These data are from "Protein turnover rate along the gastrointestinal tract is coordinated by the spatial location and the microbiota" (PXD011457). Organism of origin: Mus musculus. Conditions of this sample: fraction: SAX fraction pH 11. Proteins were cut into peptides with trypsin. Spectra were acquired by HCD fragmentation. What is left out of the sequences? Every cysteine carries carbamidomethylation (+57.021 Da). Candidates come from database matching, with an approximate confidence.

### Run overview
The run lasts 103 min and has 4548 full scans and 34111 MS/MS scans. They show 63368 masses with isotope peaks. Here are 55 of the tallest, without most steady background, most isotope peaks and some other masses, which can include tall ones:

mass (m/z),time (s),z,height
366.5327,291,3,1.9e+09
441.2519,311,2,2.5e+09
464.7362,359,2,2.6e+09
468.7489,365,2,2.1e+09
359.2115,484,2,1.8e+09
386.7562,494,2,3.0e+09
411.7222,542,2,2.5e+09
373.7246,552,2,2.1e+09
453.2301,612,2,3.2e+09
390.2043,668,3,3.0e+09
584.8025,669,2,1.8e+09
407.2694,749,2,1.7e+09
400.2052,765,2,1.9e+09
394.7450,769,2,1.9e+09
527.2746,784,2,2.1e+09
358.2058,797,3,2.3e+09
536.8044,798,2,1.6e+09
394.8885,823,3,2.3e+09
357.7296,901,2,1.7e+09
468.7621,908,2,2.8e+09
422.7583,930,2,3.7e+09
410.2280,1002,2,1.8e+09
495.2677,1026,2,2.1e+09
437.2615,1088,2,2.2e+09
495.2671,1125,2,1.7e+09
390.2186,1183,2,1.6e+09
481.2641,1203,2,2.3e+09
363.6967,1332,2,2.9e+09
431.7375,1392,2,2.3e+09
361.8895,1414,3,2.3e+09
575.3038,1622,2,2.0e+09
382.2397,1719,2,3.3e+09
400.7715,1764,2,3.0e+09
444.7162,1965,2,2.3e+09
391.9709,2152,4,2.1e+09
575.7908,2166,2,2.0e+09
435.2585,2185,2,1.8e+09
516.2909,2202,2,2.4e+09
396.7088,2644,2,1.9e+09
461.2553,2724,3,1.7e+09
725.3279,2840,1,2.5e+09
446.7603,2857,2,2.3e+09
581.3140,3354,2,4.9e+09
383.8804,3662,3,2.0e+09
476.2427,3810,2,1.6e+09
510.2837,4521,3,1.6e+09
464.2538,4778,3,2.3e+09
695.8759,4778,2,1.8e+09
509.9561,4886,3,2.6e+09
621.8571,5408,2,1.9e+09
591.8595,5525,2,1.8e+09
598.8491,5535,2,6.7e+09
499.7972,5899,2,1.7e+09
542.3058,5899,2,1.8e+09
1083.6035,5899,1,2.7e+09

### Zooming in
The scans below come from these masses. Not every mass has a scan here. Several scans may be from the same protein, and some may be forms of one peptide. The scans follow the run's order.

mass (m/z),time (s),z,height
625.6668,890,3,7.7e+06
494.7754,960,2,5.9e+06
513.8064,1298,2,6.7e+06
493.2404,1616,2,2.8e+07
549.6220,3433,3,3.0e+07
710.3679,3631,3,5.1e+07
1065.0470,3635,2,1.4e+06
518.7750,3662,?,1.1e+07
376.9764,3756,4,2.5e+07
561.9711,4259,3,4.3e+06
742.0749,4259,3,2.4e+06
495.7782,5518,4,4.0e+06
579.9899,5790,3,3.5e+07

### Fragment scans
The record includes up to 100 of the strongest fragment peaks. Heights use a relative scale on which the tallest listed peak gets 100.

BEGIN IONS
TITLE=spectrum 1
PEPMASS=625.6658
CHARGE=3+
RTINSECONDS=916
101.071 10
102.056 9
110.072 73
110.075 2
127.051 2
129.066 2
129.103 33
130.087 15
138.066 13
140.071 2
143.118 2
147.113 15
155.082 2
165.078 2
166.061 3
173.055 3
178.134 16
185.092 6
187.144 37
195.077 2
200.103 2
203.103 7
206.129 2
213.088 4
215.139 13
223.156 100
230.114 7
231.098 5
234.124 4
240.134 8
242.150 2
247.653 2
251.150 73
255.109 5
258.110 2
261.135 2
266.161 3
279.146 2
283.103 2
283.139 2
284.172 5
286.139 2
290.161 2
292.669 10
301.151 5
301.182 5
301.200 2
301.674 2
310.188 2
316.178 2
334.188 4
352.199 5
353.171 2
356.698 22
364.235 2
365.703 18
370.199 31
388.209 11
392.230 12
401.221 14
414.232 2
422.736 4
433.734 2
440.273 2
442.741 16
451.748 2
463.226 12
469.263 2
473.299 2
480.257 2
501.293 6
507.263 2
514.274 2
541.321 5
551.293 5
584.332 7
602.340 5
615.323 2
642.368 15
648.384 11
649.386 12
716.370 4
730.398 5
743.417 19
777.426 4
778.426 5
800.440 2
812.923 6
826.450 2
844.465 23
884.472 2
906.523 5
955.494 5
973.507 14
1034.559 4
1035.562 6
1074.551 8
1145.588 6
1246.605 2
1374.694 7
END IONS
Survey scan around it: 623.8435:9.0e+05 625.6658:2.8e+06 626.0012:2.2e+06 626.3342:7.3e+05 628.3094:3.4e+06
Peptide call: HIHITQATETTTTRHK
Estimated probability: 99%
From: Clathrin interactor 1 (Clint1, Q99KN9)
Assignments: 147.113 = y1 +K, 284.172 = y2 +H, 440.273 = y3 +R, 541.321 = y4 +T, 642.368 = y5 +T, 743.417 = y6 +T, 844.465 = y7 +T, 422.736 = y7(2+), 973.507 = y8 +E, 1074.551 = y9 +T, 1145.588 = y10 +A, 1374.694 = y12 +TQ, 812.923 = y14(2+) +HI, 251.150 = b2 +HI, 388.209 = b3 +H, 501.293 = b4 +I, 602.340 = b5 +T, 301.674 = b5(2+), 730.398 = b6 +Q, 365.703 = b6(2+), 401.221 = b7(2+) +A, 451.748 = b8(2+) +T, 129.103 = y1-18, 130.087 = y1-17, 266.161 = y2-18, 826.450 = y7-18, 955.494 = y8-18, 370.199 = b3-18, 584.332 = b5-18, 292.669 = b5-18(2+), 356.698 = b6-18(2+), 884.472 = b8-18, 442.741 = b8-18(2+), 507.263 = b9-18(2+), 223.156 = a2, 473.299 = a4, 185.092 = int(TT-18), 187.144 = int(IT-28), 200.103 = int(QA), 203.103 = int(TT), 213.088 = int(TE-18), 215.139 = int(IT), 230.114 = int(TQ), 231.098 = int(TE), 283.139 = int(TQA-18), 301.151 = int(TQA), 334.188 = int(HIT-18), 352.199 = int(HIT), 364.235 = int(IHI), 414.232 = int(ITQA), 480.257 = int(HITQ), 101.071 = imm. Q, 102.056 = imm. E, 110.072 = imm. H

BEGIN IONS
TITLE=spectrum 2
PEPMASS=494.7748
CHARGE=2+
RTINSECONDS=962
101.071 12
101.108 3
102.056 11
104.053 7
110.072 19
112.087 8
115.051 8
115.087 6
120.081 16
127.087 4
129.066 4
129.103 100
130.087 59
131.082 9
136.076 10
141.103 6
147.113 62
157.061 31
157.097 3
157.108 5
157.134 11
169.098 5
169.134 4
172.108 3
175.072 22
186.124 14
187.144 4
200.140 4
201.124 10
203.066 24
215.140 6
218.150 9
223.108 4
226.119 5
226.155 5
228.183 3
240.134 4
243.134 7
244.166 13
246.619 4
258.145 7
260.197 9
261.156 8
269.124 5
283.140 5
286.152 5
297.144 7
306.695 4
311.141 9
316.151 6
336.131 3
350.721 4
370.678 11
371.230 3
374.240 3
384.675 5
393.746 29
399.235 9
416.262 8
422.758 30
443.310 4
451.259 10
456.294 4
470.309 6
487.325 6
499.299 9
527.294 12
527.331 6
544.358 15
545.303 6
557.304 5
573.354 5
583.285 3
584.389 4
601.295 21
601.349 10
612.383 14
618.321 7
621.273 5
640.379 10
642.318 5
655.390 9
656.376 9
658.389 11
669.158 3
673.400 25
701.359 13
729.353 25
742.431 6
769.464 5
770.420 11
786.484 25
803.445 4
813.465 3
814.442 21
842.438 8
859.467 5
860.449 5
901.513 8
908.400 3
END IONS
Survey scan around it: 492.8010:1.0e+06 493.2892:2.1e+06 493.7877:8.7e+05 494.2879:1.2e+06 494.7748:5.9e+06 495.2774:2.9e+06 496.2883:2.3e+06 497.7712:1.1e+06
Peptide call: SDLERQLK
Estimated probability: 99%
From: Cytospin-B (Specc1, Q5SXY1)
Assignments: 147.113 = y1 +K, 260.197 = y2 +L, 544.358 = y4 +RQ, 673.400 = y5 +E, 786.484 = y6 +L, 393.746 = y6(2+), 901.513 = y7 +D, 451.259 = y7(2+), 203.066 = b2 +SD, 316.151 = b3 +L, 601.295 = b5 +ER, 729.353 = b6 +Q, 842.438 = b7 +L, 129.103 = y1-18, 130.087 = y1-17, 371.230 = y3-17, 527.331 = y4-17, 655.390 = y5-18, 656.376 = y5-17, 769.464 = y6-17, 583.285 = b5-18, 175.072 = a2, 701.359 = a6, 814.442 = a7, 399.235 = int(LER), 527.294 = int(LERQ), 101.071 = imm. Q, 101.108 = imm. K, 102.056 = imm. E, 112.087 = imm. R-17

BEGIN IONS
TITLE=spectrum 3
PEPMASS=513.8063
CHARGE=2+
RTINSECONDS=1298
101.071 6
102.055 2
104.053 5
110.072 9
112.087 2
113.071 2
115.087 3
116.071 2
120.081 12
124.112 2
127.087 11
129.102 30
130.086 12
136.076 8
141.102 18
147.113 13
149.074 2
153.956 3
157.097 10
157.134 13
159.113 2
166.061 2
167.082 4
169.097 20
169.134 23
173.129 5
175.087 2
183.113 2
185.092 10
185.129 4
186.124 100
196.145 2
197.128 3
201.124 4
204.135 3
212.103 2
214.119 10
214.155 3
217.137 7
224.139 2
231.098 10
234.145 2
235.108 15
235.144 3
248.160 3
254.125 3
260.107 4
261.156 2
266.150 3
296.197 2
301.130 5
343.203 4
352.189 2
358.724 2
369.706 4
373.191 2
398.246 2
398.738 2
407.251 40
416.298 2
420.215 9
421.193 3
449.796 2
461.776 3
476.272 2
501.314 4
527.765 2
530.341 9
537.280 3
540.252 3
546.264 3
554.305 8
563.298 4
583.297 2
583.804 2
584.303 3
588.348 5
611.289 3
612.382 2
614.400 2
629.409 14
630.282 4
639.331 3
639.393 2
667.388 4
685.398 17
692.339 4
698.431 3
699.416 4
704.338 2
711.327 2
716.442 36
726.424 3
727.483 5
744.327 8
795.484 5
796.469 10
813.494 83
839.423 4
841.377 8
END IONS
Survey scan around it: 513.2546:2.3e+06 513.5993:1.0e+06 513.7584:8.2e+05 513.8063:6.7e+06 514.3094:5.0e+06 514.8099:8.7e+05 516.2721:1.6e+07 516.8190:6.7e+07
Peptide call: NVPSVNRLK
Estimated probability: 99%
From: Protein FAM91A1 (Fam91a1, Q3UVG3)
Assignments: 147.113 = y1 +K, 416.298 = y3 +RL, 530.341 = y4 +N, 629.409 = y5 +V, 716.442 = y6 +S, 358.724 = y6(2+), 813.494 = y7 +P, 407.251 = y7(2+), 214.119 = b2 +NV, 129.102 = y1-18, 130.086 = y1-17, 612.382 = y5-17, 698.431 = y6-18, 699.416 = y6-17, 795.484 = y7-18, 796.469 = y7-17, 398.246 = y7-18(2+), 398.738 = y7-17(2+), 186.124 = a2, 157.097 = int(PS-28), 167.082 = int(PS-18), 169.134 = int(VP-28), 185.092 = int(PS), 197.128 = int(VP), 554.305 = int(PSVNR), 667.388 = int(PSVNRL), 112.087 = imm. R-17

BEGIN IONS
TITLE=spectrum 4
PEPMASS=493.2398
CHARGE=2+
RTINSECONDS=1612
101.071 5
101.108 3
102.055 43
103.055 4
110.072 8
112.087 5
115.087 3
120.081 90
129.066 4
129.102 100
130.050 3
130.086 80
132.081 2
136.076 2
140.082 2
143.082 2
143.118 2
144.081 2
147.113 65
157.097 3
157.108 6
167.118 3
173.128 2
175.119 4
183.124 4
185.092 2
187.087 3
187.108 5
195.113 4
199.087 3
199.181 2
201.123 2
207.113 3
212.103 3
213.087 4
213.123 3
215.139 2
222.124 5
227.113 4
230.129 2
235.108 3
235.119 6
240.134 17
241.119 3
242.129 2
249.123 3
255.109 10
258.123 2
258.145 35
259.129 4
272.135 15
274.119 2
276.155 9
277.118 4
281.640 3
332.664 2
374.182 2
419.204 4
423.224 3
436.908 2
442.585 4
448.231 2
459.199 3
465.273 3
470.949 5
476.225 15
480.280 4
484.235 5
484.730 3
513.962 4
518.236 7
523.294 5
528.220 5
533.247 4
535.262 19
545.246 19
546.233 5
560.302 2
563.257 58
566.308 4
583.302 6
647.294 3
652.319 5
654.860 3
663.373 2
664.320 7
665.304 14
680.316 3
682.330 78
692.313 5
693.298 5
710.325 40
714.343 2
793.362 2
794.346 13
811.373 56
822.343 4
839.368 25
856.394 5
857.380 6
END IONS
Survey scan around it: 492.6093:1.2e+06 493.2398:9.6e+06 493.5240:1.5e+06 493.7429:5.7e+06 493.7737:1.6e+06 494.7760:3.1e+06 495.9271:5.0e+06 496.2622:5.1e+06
Peptide call: RDFGSFEK
Estimated probability: 99%
From: Superoxide dismutase [Mn], mitochondrial (Sod2, P09671)
Assignments: 147.113 = y1 +K, 276.155 = y2 +E, 423.224 = y3 +F, 714.343 = y6 +FGS, 272.135 = b2 +RD, 419.204 = b3 +F, 476.225 = b4 +G, 563.257 = b5 +S, 710.325 = b6 +F, 839.368 = b7 +E, 129.102 = y1-18, 130.086 = y1-17, 258.145 = y2-18, 259.129 = y2-17, 255.109 = b2-17, 459.199 = b4-17, 545.246 = b5-18, 546.233 = b5-17, 692.313 = b6-18, 693.298 = b6-17, 822.343 = b7-17, 448.231 = a4, 535.262 = a5, 682.330 = a6, 811.373 = a7, 484.235 = prec-18(2+), 484.730 = prec-17(2+), 207.113 = int(SF-28), 235.108 = int(SF), 249.123 = int(FE-28), 277.118 = int(FE), 101.108 = imm. K, 102.055 = imm. E, 112.087 = imm. R-17, 120.081 = imm. F

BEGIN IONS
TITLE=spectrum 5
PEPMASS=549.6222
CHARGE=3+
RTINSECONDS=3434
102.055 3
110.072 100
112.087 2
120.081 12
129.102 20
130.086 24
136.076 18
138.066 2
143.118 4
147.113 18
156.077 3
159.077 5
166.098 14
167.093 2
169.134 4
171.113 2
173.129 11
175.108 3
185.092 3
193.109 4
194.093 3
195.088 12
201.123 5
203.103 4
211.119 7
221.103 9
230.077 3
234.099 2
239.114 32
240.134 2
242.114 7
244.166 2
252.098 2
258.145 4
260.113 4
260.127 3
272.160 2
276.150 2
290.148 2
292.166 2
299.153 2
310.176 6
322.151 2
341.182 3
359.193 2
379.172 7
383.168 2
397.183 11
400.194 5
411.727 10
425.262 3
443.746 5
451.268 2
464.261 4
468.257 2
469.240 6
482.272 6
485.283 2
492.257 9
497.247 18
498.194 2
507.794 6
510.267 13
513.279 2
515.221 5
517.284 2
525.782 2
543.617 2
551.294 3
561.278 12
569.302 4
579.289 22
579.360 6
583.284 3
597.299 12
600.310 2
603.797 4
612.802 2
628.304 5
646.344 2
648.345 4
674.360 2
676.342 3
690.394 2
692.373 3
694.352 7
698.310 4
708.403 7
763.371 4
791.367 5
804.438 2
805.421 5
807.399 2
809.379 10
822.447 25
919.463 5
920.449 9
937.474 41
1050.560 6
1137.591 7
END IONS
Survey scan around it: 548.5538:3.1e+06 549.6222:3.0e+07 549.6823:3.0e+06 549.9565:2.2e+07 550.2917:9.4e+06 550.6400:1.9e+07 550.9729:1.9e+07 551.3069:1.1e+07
Peptide call: no reliable match

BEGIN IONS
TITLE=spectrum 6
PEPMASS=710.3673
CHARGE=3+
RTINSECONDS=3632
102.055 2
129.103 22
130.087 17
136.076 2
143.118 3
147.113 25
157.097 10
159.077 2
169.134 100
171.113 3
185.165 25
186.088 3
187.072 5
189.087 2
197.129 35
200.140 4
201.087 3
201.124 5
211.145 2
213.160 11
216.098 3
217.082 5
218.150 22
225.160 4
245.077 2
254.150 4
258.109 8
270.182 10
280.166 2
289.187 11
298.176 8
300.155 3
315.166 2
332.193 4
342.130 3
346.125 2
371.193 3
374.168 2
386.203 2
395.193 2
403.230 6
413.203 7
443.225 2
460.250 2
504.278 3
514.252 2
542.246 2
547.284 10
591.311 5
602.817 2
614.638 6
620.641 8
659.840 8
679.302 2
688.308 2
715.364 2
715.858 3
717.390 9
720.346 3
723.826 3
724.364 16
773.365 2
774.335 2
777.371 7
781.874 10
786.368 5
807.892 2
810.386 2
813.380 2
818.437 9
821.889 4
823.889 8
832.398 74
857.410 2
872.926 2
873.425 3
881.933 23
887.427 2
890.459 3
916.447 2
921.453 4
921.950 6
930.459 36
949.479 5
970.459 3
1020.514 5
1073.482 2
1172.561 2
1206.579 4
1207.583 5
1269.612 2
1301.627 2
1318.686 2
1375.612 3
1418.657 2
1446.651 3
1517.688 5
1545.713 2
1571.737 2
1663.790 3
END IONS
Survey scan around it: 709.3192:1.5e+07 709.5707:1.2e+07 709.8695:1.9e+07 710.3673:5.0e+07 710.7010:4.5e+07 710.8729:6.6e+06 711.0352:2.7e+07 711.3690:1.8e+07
Peptide call: VGIPVTDENGTRLGESTNAAK
Estimated probability: 99%
From: Sideroflexin-1 (Sfxn1, Q99JR1)
Assignments: 147.113 = y1 +K, 218.150 = y2 +A, 289.187 = y3 +A, 403.230 = y4 +N, 504.278 = y5 +T, 591.311 = y6 +S, 777.371 = y8 +GE, 890.459 = y9 +L, 602.817 = y12(2+) +GTR, 659.840 = y13(2+) +N, 724.364 = y14(2+) +E, 781.874 = y15(2+) +D, 1663.790 = y16 +T, 832.398 = y16(2+), 881.933 = y17(2+) +V, 930.459 = y18(2+) +P, 620.641 = y18(3+), 157.097 = b2 +VG, 270.182 = b3 +I, 130.087 = y1-17, 200.140 = y2-18, 201.124 = y2-17, 386.203 = y4-17, 873.425 = y9-17, 1545.713 = y15-17, 773.365 = y15-17(2+), 823.889 = y16-17(2+), 872.926 = y17-18(2+), 921.453 = y18-18(2+), 921.950 = y18-17(2+), 129.103 = a2, 143.118 = int(GI-28), 159.077 = int(GT), 169.134 = int(PV-28), 171.113 = int(GI), 186.088 = int(NA), 187.072 = int(GE), 189.087 = int(ST), 197.129 = int(PV), 211.145 = int(IP), 216.098 = int(TN), 217.082 = int(TD), 245.077 = int(DE), 280.166 = int(PVT-18), 298.176 = int(PVT), 300.155 = int(LGE), 346.125 = int(TDE), 374.168 = int(STNA), 413.203 = int(PVTD), 542.246 = int(PVTDE), 102.055 = imm. E

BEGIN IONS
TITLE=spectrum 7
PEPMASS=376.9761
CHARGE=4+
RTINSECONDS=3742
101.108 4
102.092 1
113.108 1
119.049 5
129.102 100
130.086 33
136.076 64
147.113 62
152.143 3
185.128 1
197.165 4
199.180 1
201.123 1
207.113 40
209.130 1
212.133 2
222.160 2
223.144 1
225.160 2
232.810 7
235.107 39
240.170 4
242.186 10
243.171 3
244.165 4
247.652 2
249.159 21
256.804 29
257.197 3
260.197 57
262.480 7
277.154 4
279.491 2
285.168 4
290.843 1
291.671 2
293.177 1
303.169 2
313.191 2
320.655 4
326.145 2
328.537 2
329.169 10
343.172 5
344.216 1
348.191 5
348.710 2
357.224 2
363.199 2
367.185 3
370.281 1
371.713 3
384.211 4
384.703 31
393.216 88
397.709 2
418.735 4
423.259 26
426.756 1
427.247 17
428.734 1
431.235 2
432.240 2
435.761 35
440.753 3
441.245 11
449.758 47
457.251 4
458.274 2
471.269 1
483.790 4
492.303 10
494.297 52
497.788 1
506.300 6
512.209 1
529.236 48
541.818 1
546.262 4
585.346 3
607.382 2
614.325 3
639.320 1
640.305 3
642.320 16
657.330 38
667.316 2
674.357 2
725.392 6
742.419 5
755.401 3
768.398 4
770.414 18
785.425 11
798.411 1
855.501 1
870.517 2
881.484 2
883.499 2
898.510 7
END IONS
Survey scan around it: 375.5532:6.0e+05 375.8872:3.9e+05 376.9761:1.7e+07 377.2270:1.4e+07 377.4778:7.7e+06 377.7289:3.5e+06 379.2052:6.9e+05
Peptide call: VFAALIPGELALYK
Estimated probability: 60%
Alternative assignments: VFAALIPGELAYLK - 20%
The peaks leave doubt about the order of one residue pair.
From: Arf-GAP with Rho-GAP domain, ANK repeat and PH domain-containing protein 3 (Arap3, Q8R5G7), if the peptide is right
Assignments (first sequence): 147.113 = y1 +K, 423.259 = y3 +LY, 212.133 = y3(2+), 494.297 = y4 +A, 247.652 = y4(2+), 607.382 = y5 +L, 898.510 = b9, 129.102 = y1-18, 130.086 = y1-17, 585.346 = y11-18(2+), 348.191 = int(ALY), 101.108 = imm. K, 136.076 = imm. Y

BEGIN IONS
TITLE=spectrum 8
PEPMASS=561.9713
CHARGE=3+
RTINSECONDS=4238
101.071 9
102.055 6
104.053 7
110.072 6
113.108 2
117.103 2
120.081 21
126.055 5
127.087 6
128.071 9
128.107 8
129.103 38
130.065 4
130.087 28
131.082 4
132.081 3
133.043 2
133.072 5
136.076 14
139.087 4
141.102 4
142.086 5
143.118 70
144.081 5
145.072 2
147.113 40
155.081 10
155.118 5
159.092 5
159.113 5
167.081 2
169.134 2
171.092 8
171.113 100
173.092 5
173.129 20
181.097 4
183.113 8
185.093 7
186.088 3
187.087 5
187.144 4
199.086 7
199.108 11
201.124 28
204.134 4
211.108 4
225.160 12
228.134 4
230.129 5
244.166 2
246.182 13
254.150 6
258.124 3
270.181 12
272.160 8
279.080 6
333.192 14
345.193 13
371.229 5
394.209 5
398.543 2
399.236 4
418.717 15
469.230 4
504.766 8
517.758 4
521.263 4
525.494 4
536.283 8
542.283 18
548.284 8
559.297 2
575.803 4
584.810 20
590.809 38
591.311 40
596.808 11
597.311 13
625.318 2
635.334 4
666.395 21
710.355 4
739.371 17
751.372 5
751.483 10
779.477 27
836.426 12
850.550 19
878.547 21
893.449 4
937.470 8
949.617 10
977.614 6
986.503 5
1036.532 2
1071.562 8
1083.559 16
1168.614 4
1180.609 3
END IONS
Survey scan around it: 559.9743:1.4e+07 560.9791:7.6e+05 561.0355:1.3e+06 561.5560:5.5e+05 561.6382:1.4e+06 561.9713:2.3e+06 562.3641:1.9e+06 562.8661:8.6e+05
Peptide call: no peptide assigned

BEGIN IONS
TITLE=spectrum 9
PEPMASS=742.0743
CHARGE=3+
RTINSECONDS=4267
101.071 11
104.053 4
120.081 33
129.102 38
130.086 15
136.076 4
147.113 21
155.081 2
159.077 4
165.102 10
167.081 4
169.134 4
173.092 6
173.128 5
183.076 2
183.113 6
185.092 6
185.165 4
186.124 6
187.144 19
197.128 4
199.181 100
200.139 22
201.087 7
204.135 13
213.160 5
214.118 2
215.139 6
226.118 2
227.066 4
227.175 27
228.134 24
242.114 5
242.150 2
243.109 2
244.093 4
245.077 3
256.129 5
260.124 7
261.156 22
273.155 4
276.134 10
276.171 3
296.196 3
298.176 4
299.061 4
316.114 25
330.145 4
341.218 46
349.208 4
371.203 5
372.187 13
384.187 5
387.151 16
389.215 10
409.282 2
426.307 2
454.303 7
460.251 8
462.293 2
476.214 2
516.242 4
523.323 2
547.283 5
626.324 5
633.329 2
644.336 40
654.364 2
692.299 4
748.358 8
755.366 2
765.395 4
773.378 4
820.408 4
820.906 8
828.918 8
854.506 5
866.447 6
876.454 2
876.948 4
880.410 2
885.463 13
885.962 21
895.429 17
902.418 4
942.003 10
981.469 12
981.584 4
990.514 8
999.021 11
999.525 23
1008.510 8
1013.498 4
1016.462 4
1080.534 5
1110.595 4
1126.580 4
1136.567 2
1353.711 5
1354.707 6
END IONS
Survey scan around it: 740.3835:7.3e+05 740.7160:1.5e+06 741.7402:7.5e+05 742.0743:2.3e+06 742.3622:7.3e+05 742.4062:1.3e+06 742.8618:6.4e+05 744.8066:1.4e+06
Peptide call: LINLLQERVKNEEPSAQGGK isolated at M+1
Estimated probability: 99%
From: Cytospin-B (Specc1, Q5SXY1)
Assignments: 147.113 = y1 +K, 204.135 = y2 +G, 261.156 = y3 +G, 389.215 = y4 +Q, 460.251 = y5 +A, 547.283 = y6 +S, 644.336 = y7 +P, 773.378 = y8 +E, 902.418 = y9 +E, 1016.462 = y10 +N, 828.918 = y15(2+), 885.463 = y16(2+) +L, 942.003 = y17(2+) +L, 999.021 = y18(2+) +N, 227.175 = b2 +LI, 341.218 = b3 +N, 454.303 = b4 +L, 129.102 = y1-18, 130.086 = y1-17, 186.124 = y2-18, 371.203 = y4-18, 372.187 = y4-17, 626.324 = y7-18, 755.366 = y8-18, 820.408 = y15-17(2+), 876.454 = y16-18(2+), 876.948 = y16-17(2+), 990.514 = y18-17(2+), 199.181 = a2, 426.307 = a4, 159.077 = int(SA), 167.081 = int(PS-18), 185.092 = int(PS), 200.139 = int(IN-28), 228.134 = int(IN), 242.150 = int(LQ), 243.109 = int(QGG), 244.093 = int(NE), 256.129 = int(PSA), 384.187 = int(PSAQ), 101.071 = imm. Q, 820.906 = y15-17(2+) 13C, 885.962 = y16(2+) 13C, 999.525 = y18(2+) 13C

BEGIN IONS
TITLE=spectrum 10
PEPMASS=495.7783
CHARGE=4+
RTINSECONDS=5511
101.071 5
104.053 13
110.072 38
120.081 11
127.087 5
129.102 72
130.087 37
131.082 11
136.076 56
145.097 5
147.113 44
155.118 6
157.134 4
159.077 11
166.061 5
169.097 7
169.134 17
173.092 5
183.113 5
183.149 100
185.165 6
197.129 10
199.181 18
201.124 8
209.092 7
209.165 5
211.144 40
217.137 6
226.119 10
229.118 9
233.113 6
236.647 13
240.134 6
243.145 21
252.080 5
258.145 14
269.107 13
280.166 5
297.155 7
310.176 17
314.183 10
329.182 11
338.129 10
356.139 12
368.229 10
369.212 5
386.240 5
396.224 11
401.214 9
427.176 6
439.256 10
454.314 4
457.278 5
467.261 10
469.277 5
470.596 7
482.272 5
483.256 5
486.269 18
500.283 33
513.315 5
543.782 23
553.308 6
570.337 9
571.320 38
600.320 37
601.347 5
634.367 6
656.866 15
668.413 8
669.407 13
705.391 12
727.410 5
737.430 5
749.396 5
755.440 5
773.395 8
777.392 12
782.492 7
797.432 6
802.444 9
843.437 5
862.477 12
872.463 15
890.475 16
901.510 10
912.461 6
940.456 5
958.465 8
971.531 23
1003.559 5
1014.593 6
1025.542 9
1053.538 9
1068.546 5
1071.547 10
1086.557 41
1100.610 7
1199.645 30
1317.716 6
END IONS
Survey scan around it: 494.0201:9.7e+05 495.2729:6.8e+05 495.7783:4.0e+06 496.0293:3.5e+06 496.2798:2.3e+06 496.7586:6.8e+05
Peptide call: NKTGVAPIIDVVRSGYYK
Estimated probability: 99%
From: Large ribosomal subunit protein uL15 (Rpl27a, P14115)
Assignments: 147.113 = y1 +K, 310.176 = y2 +Y, 773.395 = y6, 872.463 = y7 +V, 971.531 = y8 +V, 486.269 = y8(2+), 1086.557 = y9 +D, 543.782 = y9(2+), 1199.645 = y10 +I, 600.320 = y10(2+), 656.866 = y11(2+) +I, 705.391 = y12(2+) +P, 470.596 = y12(3+), 243.145 = b2 +NK, 401.214 = b4 +TG, 500.283 = b5 +V, 571.320 = b6 +A, 129.102 = y1-18, 130.087 = y1-17, 1068.546 = y9-18, 226.119 = b2-17, 482.272 = b5-18, 483.256 = b5-17, 553.308 = b6-18, 439.256 = b9-17(2+), 240.134 = int(TGV-18), 258.145 = int(TGV), 329.182 = int(TGVA), 386.240 = int(KTGV), 136.076 = imm. Y

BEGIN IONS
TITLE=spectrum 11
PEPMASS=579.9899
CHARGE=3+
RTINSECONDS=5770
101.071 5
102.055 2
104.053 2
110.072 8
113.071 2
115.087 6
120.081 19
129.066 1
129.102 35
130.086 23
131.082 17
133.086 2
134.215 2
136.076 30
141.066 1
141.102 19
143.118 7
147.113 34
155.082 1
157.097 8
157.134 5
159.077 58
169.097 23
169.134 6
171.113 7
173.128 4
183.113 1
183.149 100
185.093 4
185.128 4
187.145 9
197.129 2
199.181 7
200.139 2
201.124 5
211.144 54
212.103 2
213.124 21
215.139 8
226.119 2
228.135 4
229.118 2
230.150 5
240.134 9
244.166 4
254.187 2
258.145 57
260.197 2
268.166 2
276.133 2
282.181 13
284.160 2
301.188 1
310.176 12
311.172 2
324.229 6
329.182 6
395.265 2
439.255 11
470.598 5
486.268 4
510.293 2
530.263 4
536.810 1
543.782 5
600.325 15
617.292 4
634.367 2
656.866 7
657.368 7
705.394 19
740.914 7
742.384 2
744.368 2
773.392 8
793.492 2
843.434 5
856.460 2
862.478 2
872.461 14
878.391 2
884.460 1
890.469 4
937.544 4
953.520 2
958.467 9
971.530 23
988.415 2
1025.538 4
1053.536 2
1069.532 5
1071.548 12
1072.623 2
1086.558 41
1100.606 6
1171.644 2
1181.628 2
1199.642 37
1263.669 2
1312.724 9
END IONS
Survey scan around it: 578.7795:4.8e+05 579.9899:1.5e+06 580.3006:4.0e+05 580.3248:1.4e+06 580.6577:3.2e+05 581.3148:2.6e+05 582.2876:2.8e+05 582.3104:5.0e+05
Relative to scan 10, this peptide measures about 242.14 Da lighter. Recurring here: that scan's y8, y8(2+), y9, y9(2+), y10, y10(2+), y11(2+) and y12(2+). Shifted by that mass: scan 10's b4 to 159.077 (b2 here), b5 to 258.145 (b3 here), b6 to 329.182 (b4 here).
Peptide call: TGVAPIIDVVRSGYYK
Estimated probability: 99%
From: Large ribosomal subunit protein uL15 (Rpl27a, P14115)
Assignments: 147.113 = y1 +K, 310.176 = y2 +Y, 530.263 = y4 +GY, 617.292 = y5 +S, 773.392 = y6 +R, 872.461 = y7 +V, 971.530 = y8 +V, 486.268 = y8(2+), 1086.558 = y9 +D, 543.782 = y9(2+), 1199.642 = y10 +I, 600.325 = y10(2+), 1312.724 = y11 +I, 656.866 = y11(2+), 705.394 = y12(2+) +P, 740.914 = y13(2+) +A, 159.077 = b2 +TG, 258.145 = b3 +V, 329.182 = b4 +A, 129.102 = y1-18, 130.086 = y1-17, 953.520 = y8-18, 1069.532 = y9-17, 1181.628 = y10-18, 141.066 = b2-18, 240.134 = b3-18, 311.172 = b4-18, 131.082 = a2, 230.150 = a3, 301.188 = a4, 141.102 = int(AP-28), 143.118 = int(VA-28), 157.097 = int(GV), 169.097 = int(AP), 171.113 = int(VA), 183.149 = int(PI-28), 201.124 = int(ID-28), 211.144 = int(PI), 228.135 = int(GVA), 229.118 = int(ID), 268.166 = int(VAP), 282.181 = int(API), 324.229 = int(PII), 395.265 = int(APII), 439.255 = int(PIID), 136.076 = imm. Y, 657.368 = y11(2+) 13C

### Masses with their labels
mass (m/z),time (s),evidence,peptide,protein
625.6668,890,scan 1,HIHITQATETTTTRHK,Clint1
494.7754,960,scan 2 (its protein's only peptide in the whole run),SDLERQLK,Specc1 (rests on one peptide)
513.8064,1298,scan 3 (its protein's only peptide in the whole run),NVPSVNRLK,Fam91a1 (rests on one peptide)
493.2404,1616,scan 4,RDFGSFEK,Sod2
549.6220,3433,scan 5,unlabelled,-
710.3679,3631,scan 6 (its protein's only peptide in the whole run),VGIPVTDENGTRLGESTNAAK,Sfxn1 (rests on one peptide)
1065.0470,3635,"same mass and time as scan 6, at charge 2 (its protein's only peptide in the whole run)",VGIPVTDENGTRLGESTNAAK,Sfxn1 (rests on one peptide)
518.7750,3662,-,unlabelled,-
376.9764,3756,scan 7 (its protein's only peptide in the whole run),VFAALIPGELALYK (uncertain),"Arap3, if the peptide is right (rests on one peptide)"
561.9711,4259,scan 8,unlabelled,-
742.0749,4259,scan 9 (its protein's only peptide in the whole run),LINLLQERVKNEEPSAQGGK isolated at M+1,Specc1 (rests on one peptide)
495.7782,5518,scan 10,NKTGVAPIIDVVRSGYYK,Rpl27a
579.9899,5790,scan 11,TGVAPIIDVVRSGYYK,Rpl27a

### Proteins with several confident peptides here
- Scans 2 and 9: 2 peptides of Cytospin-B (Specc1, Q5SXY1). These scans cover residues 442-461 and 701-708 of its 1067 residues.
- Scans 10 and 11: 2 peptides of Large ribosomal subunit protein uL15 (Rpl27a, P14115). These scans cover residues 93-110 of its 148 residues.